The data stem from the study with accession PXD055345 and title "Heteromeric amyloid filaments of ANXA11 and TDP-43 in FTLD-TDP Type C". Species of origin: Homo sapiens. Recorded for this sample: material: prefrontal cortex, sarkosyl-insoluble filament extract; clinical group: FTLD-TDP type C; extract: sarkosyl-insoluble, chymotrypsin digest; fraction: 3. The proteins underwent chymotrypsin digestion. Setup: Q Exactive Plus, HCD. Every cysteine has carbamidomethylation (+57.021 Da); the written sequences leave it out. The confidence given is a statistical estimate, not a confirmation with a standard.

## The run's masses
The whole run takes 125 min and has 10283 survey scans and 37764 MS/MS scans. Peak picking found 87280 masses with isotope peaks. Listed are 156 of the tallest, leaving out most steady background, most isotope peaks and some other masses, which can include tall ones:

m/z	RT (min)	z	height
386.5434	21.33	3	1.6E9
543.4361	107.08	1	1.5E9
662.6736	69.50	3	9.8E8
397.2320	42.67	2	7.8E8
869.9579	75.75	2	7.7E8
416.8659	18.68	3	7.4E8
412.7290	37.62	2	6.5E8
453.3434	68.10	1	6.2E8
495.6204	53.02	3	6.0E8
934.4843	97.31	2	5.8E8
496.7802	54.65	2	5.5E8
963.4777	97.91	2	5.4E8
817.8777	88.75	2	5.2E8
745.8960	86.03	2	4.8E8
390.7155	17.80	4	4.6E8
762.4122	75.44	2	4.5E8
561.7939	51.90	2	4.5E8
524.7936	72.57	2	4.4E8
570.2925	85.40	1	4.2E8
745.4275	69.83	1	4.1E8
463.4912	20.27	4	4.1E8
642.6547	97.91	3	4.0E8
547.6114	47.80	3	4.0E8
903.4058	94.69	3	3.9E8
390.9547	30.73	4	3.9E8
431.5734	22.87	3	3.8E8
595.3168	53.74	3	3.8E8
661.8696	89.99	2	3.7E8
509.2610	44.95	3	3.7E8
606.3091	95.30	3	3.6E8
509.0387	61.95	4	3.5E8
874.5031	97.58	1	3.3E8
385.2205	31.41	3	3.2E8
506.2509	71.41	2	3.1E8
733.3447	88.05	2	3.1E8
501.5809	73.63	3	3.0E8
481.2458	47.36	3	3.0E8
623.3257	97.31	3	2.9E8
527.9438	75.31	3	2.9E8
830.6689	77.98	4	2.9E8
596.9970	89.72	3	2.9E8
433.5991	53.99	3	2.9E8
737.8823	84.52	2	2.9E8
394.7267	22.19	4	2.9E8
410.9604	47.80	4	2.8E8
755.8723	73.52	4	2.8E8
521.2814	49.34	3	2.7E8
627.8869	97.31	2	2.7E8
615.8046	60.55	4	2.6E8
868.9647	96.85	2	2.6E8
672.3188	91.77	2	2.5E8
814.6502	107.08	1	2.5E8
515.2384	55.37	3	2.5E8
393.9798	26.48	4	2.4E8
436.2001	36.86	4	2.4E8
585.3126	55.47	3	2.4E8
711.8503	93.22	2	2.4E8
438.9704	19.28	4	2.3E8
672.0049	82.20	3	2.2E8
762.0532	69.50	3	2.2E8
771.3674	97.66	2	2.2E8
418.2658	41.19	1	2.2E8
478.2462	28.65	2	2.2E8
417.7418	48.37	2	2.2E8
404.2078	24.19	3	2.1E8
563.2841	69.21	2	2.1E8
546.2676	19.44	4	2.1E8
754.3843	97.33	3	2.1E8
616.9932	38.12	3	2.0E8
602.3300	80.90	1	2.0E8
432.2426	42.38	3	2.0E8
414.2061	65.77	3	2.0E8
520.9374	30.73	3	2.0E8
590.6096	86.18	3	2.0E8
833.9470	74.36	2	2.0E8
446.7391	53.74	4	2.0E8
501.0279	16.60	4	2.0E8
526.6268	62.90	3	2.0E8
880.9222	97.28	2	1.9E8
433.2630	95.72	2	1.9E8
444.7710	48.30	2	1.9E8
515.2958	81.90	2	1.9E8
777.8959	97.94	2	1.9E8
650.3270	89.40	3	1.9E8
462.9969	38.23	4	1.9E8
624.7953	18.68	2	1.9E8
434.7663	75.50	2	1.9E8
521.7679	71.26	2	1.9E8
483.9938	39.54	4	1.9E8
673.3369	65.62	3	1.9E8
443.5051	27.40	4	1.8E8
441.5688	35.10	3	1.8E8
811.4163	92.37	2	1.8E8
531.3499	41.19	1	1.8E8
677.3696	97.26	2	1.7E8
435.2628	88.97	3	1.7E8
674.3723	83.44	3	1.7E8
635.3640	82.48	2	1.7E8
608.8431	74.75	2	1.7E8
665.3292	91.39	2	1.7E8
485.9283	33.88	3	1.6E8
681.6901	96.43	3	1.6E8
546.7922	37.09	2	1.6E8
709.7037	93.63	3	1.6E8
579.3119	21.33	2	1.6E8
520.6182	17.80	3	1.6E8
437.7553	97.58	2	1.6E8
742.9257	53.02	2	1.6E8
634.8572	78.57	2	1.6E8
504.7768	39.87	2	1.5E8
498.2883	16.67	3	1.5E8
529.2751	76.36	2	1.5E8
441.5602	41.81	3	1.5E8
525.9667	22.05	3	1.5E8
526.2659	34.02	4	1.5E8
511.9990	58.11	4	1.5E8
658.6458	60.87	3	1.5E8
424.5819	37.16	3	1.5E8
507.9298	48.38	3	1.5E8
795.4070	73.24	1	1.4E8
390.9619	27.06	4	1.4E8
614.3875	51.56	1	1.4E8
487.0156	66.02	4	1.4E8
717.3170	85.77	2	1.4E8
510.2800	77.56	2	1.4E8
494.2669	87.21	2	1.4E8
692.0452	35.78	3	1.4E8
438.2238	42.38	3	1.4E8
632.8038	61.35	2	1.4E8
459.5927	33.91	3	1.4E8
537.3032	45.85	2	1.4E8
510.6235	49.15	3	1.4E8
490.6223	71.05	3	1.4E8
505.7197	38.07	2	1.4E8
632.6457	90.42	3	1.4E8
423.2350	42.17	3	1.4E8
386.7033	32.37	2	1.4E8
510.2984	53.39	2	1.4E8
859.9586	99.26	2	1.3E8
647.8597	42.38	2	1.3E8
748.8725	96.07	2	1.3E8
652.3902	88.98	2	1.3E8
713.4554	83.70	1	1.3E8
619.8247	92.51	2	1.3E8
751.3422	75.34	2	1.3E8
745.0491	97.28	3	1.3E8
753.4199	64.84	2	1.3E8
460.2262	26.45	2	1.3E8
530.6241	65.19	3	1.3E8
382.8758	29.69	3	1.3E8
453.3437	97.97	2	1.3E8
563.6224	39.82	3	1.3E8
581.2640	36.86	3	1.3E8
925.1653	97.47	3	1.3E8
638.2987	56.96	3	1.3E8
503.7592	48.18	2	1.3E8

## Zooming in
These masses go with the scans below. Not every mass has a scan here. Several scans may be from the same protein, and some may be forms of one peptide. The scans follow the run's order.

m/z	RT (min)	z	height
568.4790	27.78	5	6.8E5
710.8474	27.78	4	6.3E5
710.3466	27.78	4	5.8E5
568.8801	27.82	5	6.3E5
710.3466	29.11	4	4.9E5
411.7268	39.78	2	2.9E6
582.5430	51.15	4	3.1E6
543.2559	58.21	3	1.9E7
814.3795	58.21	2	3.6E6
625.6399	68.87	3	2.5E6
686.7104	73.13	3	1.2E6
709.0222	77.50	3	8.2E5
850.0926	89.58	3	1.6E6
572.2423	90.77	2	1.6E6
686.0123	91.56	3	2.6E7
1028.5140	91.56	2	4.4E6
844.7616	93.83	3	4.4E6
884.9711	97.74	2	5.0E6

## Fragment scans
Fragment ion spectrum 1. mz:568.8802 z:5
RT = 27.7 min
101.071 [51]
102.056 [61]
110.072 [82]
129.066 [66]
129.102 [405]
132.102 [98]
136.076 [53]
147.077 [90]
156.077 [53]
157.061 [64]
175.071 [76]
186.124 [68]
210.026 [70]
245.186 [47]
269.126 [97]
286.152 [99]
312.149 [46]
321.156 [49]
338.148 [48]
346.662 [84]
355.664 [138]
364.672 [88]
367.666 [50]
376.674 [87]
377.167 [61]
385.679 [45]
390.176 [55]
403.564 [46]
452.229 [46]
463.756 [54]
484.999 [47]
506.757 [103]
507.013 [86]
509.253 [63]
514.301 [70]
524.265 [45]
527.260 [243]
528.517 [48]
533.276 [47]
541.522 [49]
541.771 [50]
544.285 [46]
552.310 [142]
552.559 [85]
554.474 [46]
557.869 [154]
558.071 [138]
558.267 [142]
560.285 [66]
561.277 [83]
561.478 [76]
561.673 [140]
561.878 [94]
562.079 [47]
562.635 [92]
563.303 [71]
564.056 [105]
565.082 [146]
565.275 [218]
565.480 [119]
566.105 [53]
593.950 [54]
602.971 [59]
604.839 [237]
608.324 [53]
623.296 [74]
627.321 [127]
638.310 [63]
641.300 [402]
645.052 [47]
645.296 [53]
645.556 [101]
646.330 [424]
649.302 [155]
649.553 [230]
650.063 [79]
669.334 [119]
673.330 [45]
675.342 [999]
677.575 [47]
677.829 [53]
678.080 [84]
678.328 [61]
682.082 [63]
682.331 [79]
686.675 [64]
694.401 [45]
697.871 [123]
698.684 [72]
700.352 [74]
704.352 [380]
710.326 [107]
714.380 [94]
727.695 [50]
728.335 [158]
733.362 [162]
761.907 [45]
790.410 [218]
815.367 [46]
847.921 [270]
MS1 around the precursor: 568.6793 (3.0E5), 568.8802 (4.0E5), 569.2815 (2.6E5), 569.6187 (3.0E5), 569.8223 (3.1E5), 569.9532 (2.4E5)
Likeliest peptide: ERPSGNSSSGGKN(+0.98)GQGEPARVRCSHLL isolated at M+2
Probability correct: 0.90
Ion assignments: 675.342 y19^3+, 646.330 y18^3+, 641.300 b6, 704.352 y20^3+, 847.921 y15^2+, 527.260 b5, 604.839 y10^2+, 790.410 y14^2+, 733.362 y21^3+, 728.335 b7, 565.082 precursor-NH3^5+, 355.664 b7-H2O^2+, 627.321 y17^3+, 697.871 y12^2+, 710.326 b7-H2O, 286.152 b2, 132.102 y1, 269.126 b2-NH3, 147.077 internal-SS-CO, 364.672 b7^2+, 110.072 H immonium, 175.071 internal-SS, 623.296 b6-H2O, 186.124 internal-GK, 157.061 internal-SS-H2O, 509.253 b5-H2O, 102.056 a1, 608.324 y16^3+, 101.071 Q immonium, 321.156 b6^2+, 245.186 y2, 815.367 b8, 452.229 b4-H2O, 403.564 y10^3+, 312.149 b6-H2O^2+, 761.907 y13^2+

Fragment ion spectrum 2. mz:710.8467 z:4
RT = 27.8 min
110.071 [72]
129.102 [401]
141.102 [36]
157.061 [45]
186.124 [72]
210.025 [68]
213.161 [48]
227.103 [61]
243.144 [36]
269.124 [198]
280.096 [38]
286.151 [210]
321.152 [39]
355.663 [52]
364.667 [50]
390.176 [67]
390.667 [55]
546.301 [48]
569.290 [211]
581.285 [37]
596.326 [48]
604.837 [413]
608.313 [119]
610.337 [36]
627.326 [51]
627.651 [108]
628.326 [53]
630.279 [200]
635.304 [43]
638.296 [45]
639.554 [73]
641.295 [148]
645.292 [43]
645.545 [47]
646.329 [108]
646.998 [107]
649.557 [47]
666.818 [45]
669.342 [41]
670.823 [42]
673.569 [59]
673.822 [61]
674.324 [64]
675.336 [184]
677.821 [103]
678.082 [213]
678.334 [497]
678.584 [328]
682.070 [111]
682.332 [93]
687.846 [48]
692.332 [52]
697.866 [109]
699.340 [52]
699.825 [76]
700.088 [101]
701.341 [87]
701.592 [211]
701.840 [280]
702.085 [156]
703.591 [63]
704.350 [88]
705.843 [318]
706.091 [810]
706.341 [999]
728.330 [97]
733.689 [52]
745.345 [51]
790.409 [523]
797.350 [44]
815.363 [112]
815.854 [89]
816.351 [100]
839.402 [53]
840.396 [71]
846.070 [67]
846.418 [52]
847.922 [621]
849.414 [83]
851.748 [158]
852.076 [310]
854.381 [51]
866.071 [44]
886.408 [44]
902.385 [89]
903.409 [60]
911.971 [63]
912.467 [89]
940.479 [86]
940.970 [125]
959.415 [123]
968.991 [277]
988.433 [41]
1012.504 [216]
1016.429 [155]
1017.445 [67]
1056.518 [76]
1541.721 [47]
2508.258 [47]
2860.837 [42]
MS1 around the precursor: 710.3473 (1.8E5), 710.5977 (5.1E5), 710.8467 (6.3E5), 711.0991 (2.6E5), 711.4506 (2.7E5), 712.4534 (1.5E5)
Likeliest peptide: ERPSGNSSSGGKN(+0.98)GQGEPARVRCSHLL isolated at M+2
Probability correct: 0.90
Ion assignments: 706.341 precursor-NH3^4+ isotope, 706.091 precursor-NH3^4+, 847.922 y15^2+, 790.409 y14^2+, 678.334 y26^4+ isotope, 604.837 y10^2+, 678.584 y26^4+ 2nd isotope, 705.843 precursor-H2O^4+, 852.076 y25^3+ isotope, 968.991 y18^2+, 1012.504 y19^2+, 678.082 y26^4+, 286.151 b2, 630.279 b13^2+, 269.124 b2-NH3, 675.336 y19^3+, 851.748 y25^3+, 1016.429 b11, 641.295 b6, 959.415 b10, 608.313 y16^3+, 815.363 b8, 697.866 y12^2+, 646.329 y18^3+, 816.351 b17^2+ isotope, 728.330 b7, 815.854 b17^2+, 902.385 b9, 912.467 y16^2+ isotope, 704.350 y20^3+, 940.479 y17^2+, 110.071 H immonium, 186.124 internal-GK, 911.971 y16^2+, 227.103 internal-EP, 839.402 y15-NH3^2+, 355.663 b7-H2O^2+, 627.326 y17^3+, 364.667 b7^2+, 596.326 y10-NH3^2+, 797.350 b8-H2O, 321.152 b6^2+, 243.144 internal-GGK

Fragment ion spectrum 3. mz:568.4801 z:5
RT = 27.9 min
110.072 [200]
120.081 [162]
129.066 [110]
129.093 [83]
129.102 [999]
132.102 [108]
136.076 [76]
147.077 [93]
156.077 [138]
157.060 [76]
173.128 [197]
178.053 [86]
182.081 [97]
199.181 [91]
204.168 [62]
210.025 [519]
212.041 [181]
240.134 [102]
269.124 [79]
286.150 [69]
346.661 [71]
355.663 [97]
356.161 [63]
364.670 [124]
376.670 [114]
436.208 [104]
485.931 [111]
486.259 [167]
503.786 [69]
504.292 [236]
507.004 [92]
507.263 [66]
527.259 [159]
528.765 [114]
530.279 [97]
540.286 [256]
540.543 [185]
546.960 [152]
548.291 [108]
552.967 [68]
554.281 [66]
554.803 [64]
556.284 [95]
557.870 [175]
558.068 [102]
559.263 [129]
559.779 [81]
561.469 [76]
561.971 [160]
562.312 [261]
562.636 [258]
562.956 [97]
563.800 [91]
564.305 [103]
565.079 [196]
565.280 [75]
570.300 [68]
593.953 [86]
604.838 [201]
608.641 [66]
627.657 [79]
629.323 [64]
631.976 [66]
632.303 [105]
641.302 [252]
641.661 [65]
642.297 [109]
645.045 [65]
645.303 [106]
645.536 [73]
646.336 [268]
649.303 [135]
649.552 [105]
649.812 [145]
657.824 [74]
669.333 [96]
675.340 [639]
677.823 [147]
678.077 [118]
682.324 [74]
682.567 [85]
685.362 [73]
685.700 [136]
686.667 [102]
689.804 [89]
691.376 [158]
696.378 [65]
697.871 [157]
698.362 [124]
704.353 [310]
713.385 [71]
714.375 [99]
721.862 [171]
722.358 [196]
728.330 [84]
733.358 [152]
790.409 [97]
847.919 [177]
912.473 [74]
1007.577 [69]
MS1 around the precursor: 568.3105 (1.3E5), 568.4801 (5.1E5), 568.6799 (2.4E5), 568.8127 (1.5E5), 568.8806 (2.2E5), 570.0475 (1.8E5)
Likeliest peptide: ERPSGNSSSGGKN(+0.98)GQGEPARVRCSHLL
Probability correct: 0.85
Lower-ranked matches: another sequence or form [0.15]
Ion assignments: 675.340 y19^3+, 704.353 y20^3+, 646.336 y18^3+, 641.302 b6, 604.838 y10^2+, 110.072 H immonium, 565.079 precursor-NH3^5+, 847.919 y15^2+, 527.259 b5, 697.871 y12^2+, 733.358 y21^3+, 364.670 b7^2+, 132.102 y1, 790.409 y14^2+, 355.663 b7-H2O^2+, 728.330 b7, 269.124 b2-NH3, 565.280 precursor-NH3^5+ isotope, 286.150 b2, 356.161 b7-NH3^2+

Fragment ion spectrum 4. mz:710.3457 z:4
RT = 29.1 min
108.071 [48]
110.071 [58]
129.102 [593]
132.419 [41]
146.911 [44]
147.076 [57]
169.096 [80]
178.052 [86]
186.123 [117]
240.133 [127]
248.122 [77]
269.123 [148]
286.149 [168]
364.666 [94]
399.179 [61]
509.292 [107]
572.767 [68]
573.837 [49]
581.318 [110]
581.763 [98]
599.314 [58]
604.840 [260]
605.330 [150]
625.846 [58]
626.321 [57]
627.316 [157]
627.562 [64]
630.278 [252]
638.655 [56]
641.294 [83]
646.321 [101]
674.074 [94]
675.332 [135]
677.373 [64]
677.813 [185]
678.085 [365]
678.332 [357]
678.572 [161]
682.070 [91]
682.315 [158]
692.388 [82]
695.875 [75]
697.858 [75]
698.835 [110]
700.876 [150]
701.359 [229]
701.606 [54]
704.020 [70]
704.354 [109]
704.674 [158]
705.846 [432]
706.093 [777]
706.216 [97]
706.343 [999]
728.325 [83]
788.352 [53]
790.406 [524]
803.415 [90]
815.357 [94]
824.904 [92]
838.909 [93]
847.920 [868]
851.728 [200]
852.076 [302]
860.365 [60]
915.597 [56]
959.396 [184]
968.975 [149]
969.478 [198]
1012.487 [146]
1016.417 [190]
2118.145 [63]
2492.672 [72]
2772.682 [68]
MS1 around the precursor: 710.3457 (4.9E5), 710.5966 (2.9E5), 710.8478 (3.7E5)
Same neutral mass as scan 3, at another charge. Recurring here: that scan's b7^2+, y10^2+, y12^2+, y14^2+, y15^2+, y18^3+, y19^3+ and y20^3+.
Likeliest peptide: ERPSGNSSSGGKN(+0.98)GQGEPARVRCSHLL
Probability correct: 0.90
Ion assignments: 706.343 precursor-NH3^4+ isotope, 847.920 y15^2+, 706.093 precursor-NH3^4+, 790.406 y14^2+, 705.846 precursor-H2O^4+, 604.840 y10^2+, 630.278 b13^2+, 851.728 y25^3+, 969.478 y18^2+ isotope, 1016.417 b11, 959.396 b10, 286.149 b2, 627.316 y17^3+, 968.975 y18^2+, 269.123 b2-NH3, 1012.487 y19^2+, 675.332 y19^3+, 704.354 y20^3+, 646.321 y18^3+, 364.666 b7^2+, 815.357 b8, 838.909 y15-H2O^2+, 728.325 b7, 641.294 b6, 697.858 y12^2+, 572.767 b12^2+, 399.179 b8-H2O^2+, 110.071 H immonium

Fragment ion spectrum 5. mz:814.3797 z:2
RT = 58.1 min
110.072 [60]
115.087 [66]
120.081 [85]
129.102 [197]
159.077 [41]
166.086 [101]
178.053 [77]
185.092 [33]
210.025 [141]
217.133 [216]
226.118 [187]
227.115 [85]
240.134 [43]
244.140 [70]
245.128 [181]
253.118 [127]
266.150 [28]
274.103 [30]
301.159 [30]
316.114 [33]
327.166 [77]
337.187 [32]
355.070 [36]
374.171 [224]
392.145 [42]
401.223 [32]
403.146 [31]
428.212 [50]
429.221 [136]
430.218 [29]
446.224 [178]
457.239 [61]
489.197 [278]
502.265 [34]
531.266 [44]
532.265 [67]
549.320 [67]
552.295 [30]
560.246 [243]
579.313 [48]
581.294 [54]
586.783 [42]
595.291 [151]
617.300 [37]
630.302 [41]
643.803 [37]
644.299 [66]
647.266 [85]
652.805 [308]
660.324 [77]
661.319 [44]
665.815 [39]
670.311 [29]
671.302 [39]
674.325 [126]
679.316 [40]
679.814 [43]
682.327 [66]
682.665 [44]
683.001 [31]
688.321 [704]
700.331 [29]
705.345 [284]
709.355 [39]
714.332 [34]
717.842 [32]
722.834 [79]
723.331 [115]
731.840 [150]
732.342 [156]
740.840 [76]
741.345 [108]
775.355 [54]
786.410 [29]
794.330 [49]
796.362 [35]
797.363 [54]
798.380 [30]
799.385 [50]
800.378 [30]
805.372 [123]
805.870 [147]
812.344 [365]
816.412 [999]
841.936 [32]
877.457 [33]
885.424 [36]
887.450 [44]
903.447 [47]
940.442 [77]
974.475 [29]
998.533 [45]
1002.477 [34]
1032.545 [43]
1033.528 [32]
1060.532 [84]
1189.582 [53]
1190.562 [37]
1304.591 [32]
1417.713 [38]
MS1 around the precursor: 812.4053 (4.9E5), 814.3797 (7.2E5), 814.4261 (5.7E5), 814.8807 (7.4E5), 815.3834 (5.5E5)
Likeliest peptide: SRGQMQKPFEDASF
Probability correct: 0.99
Ion assignments: 816.412 b7, 688.321 b6, 812.344 y7, 652.805 b11^2+, 489.197 internal-PFED, 374.171 internal-PFE, 217.133 internal-PF-CO, 245.128 internal-PF, 732.342 b13^2+ isotope, 595.291 b10^2+, 731.840 b13^2+, 805.870 precursor-NH3^2+, 429.221 b4, 253.118 y2, 805.372 precursor-H2O^2+, 723.331 b13-NH3^2+, 166.086 y1, 647.266 internal-PFEDAS, 227.115 b2-NH3, 120.081 F immonium, 1060.532 b9, 722.834 b13-H2O^2+, 660.324 a6, 940.442 y8, 244.140 b2, 644.299 b11-NH3^2+, 457.239 b8^2+, 1189.582 b10, 799.385 b7-NH3, 794.330 y7-H2O, 679.814 b12-NH3^2+, 1032.545 a9, 586.783 b10-NH3^2+, 392.145 internal-FED, 159.077 internal-AS, 679.316 b12-H2O^2+, 643.803 b11-H2O^2+, 502.265 internal-KPFE, 316.114 internal-EDA, 401.223 a4, 1304.591 b11, 403.146 internal-EDAS, 301.159 b3, 274.103 internal-DAS, 670.311 b6-H2O

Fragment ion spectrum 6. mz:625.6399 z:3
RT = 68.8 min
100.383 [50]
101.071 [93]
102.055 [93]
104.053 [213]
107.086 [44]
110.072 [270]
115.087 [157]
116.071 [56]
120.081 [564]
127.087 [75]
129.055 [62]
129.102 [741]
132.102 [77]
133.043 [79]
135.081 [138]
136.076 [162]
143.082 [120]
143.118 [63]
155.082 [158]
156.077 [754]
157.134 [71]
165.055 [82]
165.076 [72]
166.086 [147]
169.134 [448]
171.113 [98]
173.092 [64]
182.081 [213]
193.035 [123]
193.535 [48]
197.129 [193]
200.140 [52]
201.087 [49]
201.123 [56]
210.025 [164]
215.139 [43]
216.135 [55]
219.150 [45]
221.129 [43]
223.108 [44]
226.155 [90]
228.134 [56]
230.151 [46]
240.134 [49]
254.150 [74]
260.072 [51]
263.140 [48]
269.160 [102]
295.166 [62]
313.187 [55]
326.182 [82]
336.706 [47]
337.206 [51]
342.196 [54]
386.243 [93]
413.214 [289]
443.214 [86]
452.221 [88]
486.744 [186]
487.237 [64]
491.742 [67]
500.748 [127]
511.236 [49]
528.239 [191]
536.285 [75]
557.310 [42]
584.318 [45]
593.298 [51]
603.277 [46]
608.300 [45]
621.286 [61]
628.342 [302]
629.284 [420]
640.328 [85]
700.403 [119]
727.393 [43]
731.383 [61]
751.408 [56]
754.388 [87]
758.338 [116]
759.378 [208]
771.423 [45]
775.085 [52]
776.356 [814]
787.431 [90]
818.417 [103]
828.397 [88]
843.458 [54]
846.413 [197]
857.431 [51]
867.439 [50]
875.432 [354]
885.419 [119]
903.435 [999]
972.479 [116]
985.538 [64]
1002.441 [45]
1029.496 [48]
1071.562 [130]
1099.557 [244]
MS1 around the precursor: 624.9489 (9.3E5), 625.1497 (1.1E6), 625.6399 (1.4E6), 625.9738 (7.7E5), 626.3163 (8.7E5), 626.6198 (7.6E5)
Likeliest peptide: ALRTGEMSGPVFTDSGIH
Probability correct: 0.99
Ion assignments: 903.435 b9, 776.356 y7, 156.077 y1, 120.081 F immonium, 169.134 internal-PV-CO, 629.284 y6, 875.432 y8, 628.342 b6, 413.214 y4, 110.072 H immonium, 1099.557 b11, 104.053 M immonium, 759.378 b7, 846.413 b8, 197.129 internal-PV, 528.239 y5, 486.744 y9^2+, 155.082 internal-GP, 1071.562 a11, 500.748 b10^2+, 885.419 b9-H2O, 972.479 y9, 818.417 a8, 269.160 y2, 171.113 internal-GI, 102.055 E immonium, 828.397 b8-H2O, 452.221 b9^2+, 443.214 b9-H2O^2+, 326.182 y3, 127.087 internal-GP-CO, 254.150 internal-GPV, 157.134 a2, 491.742 b10-H2O^2+, 143.118 internal-GI-CO, 731.383 a7, 1029.496 y10

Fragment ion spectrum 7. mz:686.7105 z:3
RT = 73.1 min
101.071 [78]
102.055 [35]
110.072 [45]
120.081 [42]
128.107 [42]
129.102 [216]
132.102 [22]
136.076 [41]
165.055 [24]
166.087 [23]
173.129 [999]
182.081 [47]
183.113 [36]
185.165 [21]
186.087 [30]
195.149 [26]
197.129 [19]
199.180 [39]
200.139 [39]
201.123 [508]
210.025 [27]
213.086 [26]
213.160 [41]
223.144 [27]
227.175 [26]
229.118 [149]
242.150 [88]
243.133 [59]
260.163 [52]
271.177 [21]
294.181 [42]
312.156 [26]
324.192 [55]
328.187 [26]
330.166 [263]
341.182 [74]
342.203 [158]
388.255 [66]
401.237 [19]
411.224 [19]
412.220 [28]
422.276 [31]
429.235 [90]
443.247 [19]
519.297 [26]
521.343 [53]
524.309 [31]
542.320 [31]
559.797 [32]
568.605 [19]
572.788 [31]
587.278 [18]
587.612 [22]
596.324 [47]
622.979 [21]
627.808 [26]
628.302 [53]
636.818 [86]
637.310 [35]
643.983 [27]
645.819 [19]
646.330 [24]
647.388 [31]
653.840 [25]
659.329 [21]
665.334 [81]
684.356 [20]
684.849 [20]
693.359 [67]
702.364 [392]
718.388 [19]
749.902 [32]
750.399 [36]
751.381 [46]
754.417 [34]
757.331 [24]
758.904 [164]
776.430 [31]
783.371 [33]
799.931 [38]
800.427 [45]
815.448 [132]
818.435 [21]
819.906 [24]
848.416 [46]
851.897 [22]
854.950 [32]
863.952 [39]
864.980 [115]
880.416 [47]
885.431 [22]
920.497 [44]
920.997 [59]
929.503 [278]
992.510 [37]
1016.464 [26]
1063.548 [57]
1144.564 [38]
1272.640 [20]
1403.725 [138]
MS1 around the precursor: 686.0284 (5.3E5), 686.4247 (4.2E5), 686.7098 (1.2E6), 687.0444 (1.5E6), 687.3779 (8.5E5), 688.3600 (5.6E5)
Likeliest peptide: TVEVLLPDKASEEKMKQL
Probability correct: 0.99
Ion assignments: 173.129 a2, 201.123 b2, 702.364 y12^2+, 929.503 y16^2+, 330.166 b3, 758.904 y13^2+, 342.203 internal-EVL, 229.118 internal-VE, 1403.725 y12, 815.448 y14^2+, 864.980 y15^2+, 429.235 b4, 242.150 y2-H2O, 101.071 Q immonium, 341.182 internal-PDK, 693.359 y12-H2O^2+, 388.255 y3, 243.133 y2-NH3, 920.997 y16-NH3^2+, 1063.548 y9, 324.192 internal-EVL-H2O, 260.163 y2, 596.324 y10^2+, 920.497 y16-H2O^2+, 213.160 internal-VL, 200.139 internal-KA, 199.180 internal-LL-CO, 992.510 y8, 750.399 y13-NH3^2+, 183.113 b2-H2O, 102.055 E immonium, 749.902 y13-H2O^2+, 524.309 b5-H2O, 542.320 b5, 647.388 y5, 776.430 y6, 412.220 internal-PDKA, 328.187 internal-VEV, 519.297 y4, 227.175 internal-LL, 213.086 internal-PD, 312.156 b3-H2O, 653.840 y11^2+, 132.102 y1, 185.165 internal-VL-CO, 401.237 a4, 411.224 b4-H2O

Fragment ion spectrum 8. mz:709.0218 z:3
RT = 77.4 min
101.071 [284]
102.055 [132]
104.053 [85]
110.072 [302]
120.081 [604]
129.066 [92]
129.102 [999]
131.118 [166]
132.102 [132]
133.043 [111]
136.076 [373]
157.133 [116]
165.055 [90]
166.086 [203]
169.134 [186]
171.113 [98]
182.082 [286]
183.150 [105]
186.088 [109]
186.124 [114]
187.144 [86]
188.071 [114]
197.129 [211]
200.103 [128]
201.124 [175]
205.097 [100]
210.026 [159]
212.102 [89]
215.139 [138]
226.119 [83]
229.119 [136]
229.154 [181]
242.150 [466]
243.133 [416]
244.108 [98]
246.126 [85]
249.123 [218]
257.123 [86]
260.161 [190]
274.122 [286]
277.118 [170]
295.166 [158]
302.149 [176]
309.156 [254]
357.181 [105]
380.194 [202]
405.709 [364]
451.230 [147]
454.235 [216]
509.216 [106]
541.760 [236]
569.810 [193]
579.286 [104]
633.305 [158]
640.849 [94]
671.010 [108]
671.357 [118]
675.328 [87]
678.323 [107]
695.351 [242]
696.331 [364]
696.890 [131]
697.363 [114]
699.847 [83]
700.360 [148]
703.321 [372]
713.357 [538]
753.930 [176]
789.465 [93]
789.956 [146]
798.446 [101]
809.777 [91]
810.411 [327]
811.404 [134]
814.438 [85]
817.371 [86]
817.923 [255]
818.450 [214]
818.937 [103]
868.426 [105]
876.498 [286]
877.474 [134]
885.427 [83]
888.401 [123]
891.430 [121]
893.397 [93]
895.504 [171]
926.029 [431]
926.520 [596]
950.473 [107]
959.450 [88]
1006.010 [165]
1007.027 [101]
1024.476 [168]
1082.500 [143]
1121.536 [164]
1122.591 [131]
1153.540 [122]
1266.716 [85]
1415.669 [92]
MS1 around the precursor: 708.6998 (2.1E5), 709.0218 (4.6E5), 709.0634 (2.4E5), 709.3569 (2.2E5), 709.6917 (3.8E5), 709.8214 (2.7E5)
Likeliest peptide: GAGATAGNIPPPPPGCPPNAAQL
Probability correct: 0.90
Ion assignments: 713.357 b9, 242.150 y2-H2O, 243.133 y2-NH3, 696.331 b9-NH3, 810.411 b10, 101.071 a2, 695.351 b9-H2O, 260.161 y2, 1024.476 y10, 1121.536 y11, 132.102 y1, 133.043 C(cam) immonium, 186.088 b3, 129.066 b2, 1415.669 b16, 257.123 b4

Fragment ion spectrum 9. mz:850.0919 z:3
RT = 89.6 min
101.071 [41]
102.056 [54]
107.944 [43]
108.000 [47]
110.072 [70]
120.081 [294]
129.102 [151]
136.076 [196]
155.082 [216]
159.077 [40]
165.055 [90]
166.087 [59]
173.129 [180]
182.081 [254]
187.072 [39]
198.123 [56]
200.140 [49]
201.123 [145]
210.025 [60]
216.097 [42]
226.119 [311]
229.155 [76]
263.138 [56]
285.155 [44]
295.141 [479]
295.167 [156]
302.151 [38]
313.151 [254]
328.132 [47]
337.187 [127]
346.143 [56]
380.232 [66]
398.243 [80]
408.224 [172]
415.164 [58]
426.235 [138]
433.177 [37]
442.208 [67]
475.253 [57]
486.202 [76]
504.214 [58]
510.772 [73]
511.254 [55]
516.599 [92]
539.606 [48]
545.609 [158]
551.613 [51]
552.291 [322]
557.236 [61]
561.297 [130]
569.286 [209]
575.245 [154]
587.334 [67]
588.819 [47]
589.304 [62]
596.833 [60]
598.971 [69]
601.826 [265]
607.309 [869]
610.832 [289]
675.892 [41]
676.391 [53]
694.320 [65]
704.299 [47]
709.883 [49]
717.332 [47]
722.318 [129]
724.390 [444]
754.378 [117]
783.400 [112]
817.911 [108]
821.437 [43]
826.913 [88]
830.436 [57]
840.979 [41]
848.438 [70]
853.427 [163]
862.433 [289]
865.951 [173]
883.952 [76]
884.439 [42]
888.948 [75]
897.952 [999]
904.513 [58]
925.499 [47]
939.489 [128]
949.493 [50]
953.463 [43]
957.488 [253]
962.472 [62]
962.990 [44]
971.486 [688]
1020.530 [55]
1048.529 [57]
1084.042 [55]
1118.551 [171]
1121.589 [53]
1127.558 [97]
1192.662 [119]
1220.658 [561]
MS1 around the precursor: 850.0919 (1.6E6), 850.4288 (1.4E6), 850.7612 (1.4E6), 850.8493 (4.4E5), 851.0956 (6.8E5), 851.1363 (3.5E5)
Likeliest peptide: RPSFVHPGAATVPTM(+15.99)SAAFPGASLY
Probability correct: 0.99
Ion assignments: 897.952 b18^2+, 607.309 y6, 971.486 b19^2+, 1220.658 b12, 724.390 b6, 552.291 b11-H2O^2+, 226.119 internal-PGA, 120.081 F immonium, 610.832 b12^2+, 862.433 b17^2+, 601.826 b12-H2O^2+, 182.081 y1, 313.151 internal-PGAS, 155.082 internal-PG, 136.076 Y immonium, 173.129 internal-TV-CO, 1118.551 b23-H2O^2+, 853.427 b17-H2O^2+, 295.167 y2, 201.123 internal-TV, 426.235 internal-PGASL, 561.297 b11^2+, 1192.662 a12, 754.378 y7, 783.400 b15^2+, 817.911 b16-H2O^2+, 1127.558 b23^2+, 826.913 b16^2+, 888.948 b18-H2O^2+, 510.772 b10^2+, 110.072 H immonium, 587.334 b5, 962.472 b19-H2O^2+, 589.304 y6-H2O, 504.214 internal-PTM(+15.99)SA, 1048.529 b21^2+, 475.253 b9^2+, 346.143 internal-PTM(+15.99), 1084.042 b22^2+, 1020.530 b10, 1121.589 b11, 949.493 b9, 709.883 b14^2+, 328.132 internal-PTM(+15.99)-H2O, 821.437 b7, 216.097 internal-GAS, 159.077 internal-SA, 302.151 internal-FPG, 433.177 internal-PTM(+15.99)S

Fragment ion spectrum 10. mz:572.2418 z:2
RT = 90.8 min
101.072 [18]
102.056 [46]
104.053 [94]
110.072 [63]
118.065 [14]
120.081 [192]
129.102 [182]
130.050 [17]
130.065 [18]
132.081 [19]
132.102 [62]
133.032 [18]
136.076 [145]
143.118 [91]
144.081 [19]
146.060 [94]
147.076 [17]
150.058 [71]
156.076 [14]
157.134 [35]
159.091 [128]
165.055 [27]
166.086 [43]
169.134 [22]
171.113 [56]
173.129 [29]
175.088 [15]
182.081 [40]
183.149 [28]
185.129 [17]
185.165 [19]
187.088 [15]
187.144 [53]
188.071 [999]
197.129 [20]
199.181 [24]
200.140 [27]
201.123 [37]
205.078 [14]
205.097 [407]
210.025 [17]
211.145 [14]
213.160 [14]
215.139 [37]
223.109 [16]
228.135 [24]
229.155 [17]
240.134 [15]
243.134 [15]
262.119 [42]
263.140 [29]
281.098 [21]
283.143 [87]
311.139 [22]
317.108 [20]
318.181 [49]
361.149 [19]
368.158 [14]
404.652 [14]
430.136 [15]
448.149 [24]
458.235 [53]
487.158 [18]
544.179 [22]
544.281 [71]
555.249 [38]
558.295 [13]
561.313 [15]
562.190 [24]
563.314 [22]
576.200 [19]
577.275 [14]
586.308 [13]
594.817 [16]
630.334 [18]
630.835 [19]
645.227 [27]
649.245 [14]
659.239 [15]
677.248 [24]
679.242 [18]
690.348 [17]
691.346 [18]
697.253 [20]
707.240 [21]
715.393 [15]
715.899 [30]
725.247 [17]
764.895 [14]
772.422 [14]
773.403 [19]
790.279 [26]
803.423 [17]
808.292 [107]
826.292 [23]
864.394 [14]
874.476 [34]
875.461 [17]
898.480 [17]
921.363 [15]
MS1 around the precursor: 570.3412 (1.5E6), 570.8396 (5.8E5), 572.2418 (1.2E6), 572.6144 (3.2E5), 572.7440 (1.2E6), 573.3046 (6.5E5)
Likeliest peptide: MGGSDGGYTIW
Probability correct: 0.95
Ion assignments: 205.097 y1, 136.076 Y immonium, 159.091 W immonium, 808.292 b9-H2O, 104.053 M immonium, 318.181 y2, 562.190 b7, 448.149 b5, 826.292 b9, 544.179 b7-H2O, 707.240 b8-H2O, 317.108 internal-GGSD, 487.158 b6-H2O, 725.247 b8, 430.136 b5-H2O, 921.363 b10-H2O

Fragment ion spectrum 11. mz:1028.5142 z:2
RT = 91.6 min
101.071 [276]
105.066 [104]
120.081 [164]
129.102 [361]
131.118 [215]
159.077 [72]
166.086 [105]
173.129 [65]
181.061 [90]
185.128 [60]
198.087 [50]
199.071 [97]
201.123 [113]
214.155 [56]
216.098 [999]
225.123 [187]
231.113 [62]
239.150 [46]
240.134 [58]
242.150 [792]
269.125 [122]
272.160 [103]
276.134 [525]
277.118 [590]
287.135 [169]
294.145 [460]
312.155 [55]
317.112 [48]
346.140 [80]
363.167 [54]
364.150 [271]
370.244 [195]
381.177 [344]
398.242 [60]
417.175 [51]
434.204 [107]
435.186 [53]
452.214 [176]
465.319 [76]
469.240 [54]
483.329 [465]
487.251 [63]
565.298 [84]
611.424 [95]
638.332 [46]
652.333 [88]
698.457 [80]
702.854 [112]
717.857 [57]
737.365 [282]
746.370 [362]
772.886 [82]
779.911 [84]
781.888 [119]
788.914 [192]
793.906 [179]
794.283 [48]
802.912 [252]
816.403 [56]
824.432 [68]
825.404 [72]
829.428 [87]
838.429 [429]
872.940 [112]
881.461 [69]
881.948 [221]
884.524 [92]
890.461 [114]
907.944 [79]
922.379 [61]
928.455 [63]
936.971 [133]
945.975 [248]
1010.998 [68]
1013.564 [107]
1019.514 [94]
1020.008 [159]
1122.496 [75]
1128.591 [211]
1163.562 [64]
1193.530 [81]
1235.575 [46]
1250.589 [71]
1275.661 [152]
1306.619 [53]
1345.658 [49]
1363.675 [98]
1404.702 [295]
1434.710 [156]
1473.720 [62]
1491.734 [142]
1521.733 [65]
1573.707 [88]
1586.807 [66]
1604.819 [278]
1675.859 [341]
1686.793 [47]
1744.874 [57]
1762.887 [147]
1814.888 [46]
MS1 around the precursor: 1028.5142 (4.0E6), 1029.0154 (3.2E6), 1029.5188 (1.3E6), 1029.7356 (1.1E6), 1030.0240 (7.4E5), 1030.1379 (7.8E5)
Likeliest peptide: IQKIKSGEEDFESLASQF
Probability correct: 0.99
Ion assignments: 216.098 internal-SQ, 242.150 b2, 277.118 y2-NH3, 276.134 y2-H2O, 483.329 b4, 294.145 y2, 838.429 b15^2+, 746.370 b13^2+, 381.177 y3, 1675.859 b15, 1404.702 b12, 737.365 b13-H2O^2+, 1604.819 b14, 101.071 Q immonium, 364.150 y3-NH3, 802.912 b14^2+, 945.975 b17^2+, 881.948 b16^2+, 1128.591 b10, 370.244 b3, 225.123 b2-NH3, 793.906 b14-H2O^2+, 452.214 y4, 287.135 internal-ASQ, 120.081 F immonium, 1020.008 precursor-NH3^2+, 1275.661 b11, 1762.887 b16, 1491.734 b13, 936.971 b17-H2O^2+, 269.125 internal-ASQ-H2O, 201.123 internal-SL, 702.854 b12^2+, 872.940 b16-H2O^2+, 434.204 y4-H2O, 1013.564 b9, 166.086 y1, 272.160 internal-SLA, 611.424 b5, 1019.514 precursor-H2O^2+, 884.524 b8, 1573.707 y14, 652.333 y6, 829.428 b15-H2O^2+, 565.298 y5, 698.457 b6, 907.944 y16^2+, 465.319 b4-H2O, 159.077 internal-AS, 1586.807 b14-H2O, 173.129 internal-SL-CO, 1473.720 b13-H2O, 185.128 internal-LA, 1744.874 b16-H2O, 214.155 a2, 363.167 y3-H2O, 435.186 y4-NH3, 198.087 internal-SQ-H2O, 1686.793 y15, 1814.888 y16, 638.332 b11^2+

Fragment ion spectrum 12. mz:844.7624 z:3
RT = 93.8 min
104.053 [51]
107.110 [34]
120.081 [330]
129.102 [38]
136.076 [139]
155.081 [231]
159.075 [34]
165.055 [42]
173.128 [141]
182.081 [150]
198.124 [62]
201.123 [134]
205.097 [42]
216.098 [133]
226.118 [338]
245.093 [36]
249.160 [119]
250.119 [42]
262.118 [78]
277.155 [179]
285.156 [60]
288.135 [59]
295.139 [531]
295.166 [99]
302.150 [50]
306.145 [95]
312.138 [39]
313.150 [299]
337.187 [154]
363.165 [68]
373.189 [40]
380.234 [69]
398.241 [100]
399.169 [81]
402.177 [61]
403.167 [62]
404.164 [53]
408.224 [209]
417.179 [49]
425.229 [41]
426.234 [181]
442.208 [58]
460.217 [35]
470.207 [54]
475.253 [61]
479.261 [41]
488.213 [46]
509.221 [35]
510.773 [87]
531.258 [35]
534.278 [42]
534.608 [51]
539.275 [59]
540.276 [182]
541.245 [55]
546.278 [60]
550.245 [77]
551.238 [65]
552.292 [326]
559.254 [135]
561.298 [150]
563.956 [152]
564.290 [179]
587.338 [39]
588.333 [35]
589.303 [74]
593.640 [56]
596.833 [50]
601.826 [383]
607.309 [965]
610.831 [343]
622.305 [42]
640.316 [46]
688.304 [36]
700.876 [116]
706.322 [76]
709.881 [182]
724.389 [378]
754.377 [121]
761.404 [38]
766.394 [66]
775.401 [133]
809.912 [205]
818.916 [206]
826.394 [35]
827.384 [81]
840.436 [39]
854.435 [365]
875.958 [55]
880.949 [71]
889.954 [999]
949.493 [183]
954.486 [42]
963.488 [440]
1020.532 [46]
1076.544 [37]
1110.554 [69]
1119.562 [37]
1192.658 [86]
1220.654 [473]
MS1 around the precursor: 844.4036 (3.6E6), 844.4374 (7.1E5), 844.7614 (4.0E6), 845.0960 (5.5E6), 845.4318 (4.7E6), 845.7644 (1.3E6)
Relative to scan 9, this peptide measures about 15.99 Da lighter. Recurring here: that scan's b11^2+, b12, b12^2+, b14^2+, y1, y2, y6 and y7. Shifted by that mass, divided by the ion's charge: that scan's b15^2+ to 775.401, b16^2+ to 818.916, b17^2+ to 854.435, b18^2+ to 889.954, b19^2+ to 963.488.
Likeliest peptide: RPSFVHPGAATVPTMSAAFPGASLY
Probability correct: 0.99
Ion assignments: 889.954 b18^2+, 607.309 y6, 1220.654 b12, 963.488 b19^2+, 601.826 b12-H2O^2+, 724.389 b6, 854.435 b17^2+, 610.831 b12^2+, 226.118 internal-PGA, 120.081 F immonium, 552.292 b11-H2O^2+, 313.150 internal-PGAS, 155.081 internal-PG, 818.916 b16^2+, 809.912 b16-H2O^2+, 949.493 b9, 709.881 b14^2+, 426.234 internal-PGASL, 277.155 y2-H2O, 561.298 b11^2+, 182.081 y1, 173.128 internal-TV-CO, 136.076 Y immonium, 559.254 internal-PTMSAA, 201.123 internal-TV, 216.098 internal-GAS, 775.401 b15^2+, 754.377 y7, 700.876 b14-H2O^2+, 295.166 y2, 510.773 b10^2+, 1192.658 a12, 589.303 y6-H2O, 880.949 b18-H2O^2+, 1110.554 b23-H2O^2+, 766.394 b15-H2O^2+, 475.253 b9^2+, 104.053 M immonium, 302.150 internal-FPG, 417.179 internal-PTMS, 1020.532 b10, 954.486 b19-H2O^2+, 373.189 internal-AFPG, 1119.562 b23^2+, 159.075 internal-SA

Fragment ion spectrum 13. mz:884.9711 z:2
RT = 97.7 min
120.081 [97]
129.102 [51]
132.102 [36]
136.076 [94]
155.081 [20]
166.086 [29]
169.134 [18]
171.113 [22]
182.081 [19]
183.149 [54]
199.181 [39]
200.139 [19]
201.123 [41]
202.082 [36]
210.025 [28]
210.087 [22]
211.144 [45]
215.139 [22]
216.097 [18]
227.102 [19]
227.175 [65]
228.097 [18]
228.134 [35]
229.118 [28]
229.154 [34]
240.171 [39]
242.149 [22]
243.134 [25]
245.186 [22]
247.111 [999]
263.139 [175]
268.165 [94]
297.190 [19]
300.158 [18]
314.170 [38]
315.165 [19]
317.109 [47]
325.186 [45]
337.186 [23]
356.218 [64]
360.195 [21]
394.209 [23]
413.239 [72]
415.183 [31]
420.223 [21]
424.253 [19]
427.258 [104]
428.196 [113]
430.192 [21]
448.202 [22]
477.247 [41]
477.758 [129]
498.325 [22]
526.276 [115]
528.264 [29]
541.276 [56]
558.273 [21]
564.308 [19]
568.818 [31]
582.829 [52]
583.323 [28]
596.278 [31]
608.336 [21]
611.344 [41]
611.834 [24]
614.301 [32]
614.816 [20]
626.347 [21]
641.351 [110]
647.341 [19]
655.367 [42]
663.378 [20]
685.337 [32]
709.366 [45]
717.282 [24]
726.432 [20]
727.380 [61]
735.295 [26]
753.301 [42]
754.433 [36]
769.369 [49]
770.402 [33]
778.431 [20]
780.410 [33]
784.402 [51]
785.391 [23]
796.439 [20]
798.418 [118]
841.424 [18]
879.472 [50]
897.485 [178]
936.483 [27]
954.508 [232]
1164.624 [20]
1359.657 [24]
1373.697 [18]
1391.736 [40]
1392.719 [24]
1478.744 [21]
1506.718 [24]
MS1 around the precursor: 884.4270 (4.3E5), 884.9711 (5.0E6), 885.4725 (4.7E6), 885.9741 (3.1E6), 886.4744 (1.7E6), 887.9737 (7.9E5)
Likeliest peptide: LPMAQSVAVGPLGSTIPM
Probability correct: 0.99
Ion assignments: 247.111 y2, 954.508 b10, 897.485 b9, 798.418 b8, 428.196 internal-PMAQ, 268.165 internal-GPL, 727.380 b7, 541.276 b5, 183.149 a2, 879.472 b9-H2O, 325.186 internal-AVGP, 211.144 b2, 709.366 b7-H2O, 1391.736 b15-H2O, 228.134 internal-AVG, 780.410 b8-H2O, 1392.719 b15-NH3, 360.195 y3, 315.165 internal-QSV

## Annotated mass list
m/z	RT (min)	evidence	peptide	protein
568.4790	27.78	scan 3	ERPSGNSSSGGKN(+0.98)GQGEPARVRCSHLL	PIN1
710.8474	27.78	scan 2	ERPSGNSSSGGKN(+0.98)GQGEPARVRCSHLL isolated at M+2	PIN1
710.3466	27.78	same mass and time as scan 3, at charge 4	ERPSGNSSSGGKN(+0.98)GQGEPARVRCSHLL	PIN1
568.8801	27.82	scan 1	ERPSGNSSSGGKN(+0.98)GQGEPARVRCSHLL isolated at M+2	PIN1
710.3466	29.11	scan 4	ERPSGNSSSGGKN(+0.98)GQGEPARVRCSHLL	PIN1
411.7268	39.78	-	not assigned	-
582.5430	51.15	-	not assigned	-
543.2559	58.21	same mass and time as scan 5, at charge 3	SRGQMQKPFEDASF	PIN1
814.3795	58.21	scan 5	SRGQMQKPFEDASF	PIN1
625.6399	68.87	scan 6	ALRTGEMSGPVFTDSGIH	PIN1
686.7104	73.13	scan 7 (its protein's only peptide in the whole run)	TVEVLLPDKASEEKMKQL	SEC14L2 (rests on one peptide)
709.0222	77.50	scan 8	GAGATAGNIPPPPPGCPPNAAQL	DAZAP2
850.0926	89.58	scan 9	RPSFVHPGAATVPTM(+15.99)SAAFPGASLY	DAZAP2
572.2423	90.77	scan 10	MGGSDGGYTIW	DAZAP2
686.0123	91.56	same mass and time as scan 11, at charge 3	IQKIKSGEEDFESLASQF	PIN1
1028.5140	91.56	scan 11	IQKIKSGEEDFESLASQF	PIN1
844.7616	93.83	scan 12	RPSFVHPGAATVPTMSAAFPGASLY	DAZAP2
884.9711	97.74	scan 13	LPMAQSVAVGPLGSTIPM	DAZAP2

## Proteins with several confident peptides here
- Scans 1, 2, 3, 4, 5, 6 and 11: 4 peptides of Peptidyl-prolyl cis-trans isomerase NIMA-interacting 1 (PIN1, Q13526). These scans cover residues 35-61, 93-110 and 126-157 of its 163 residues.
- Scans 8, 9, 10, 12 and 13: 4 peptides of DAZ-associated protein 2 (DAZAP2, Q15038). These scans cover residues 47-89, 117-139 and 158-168 of its 168 residues.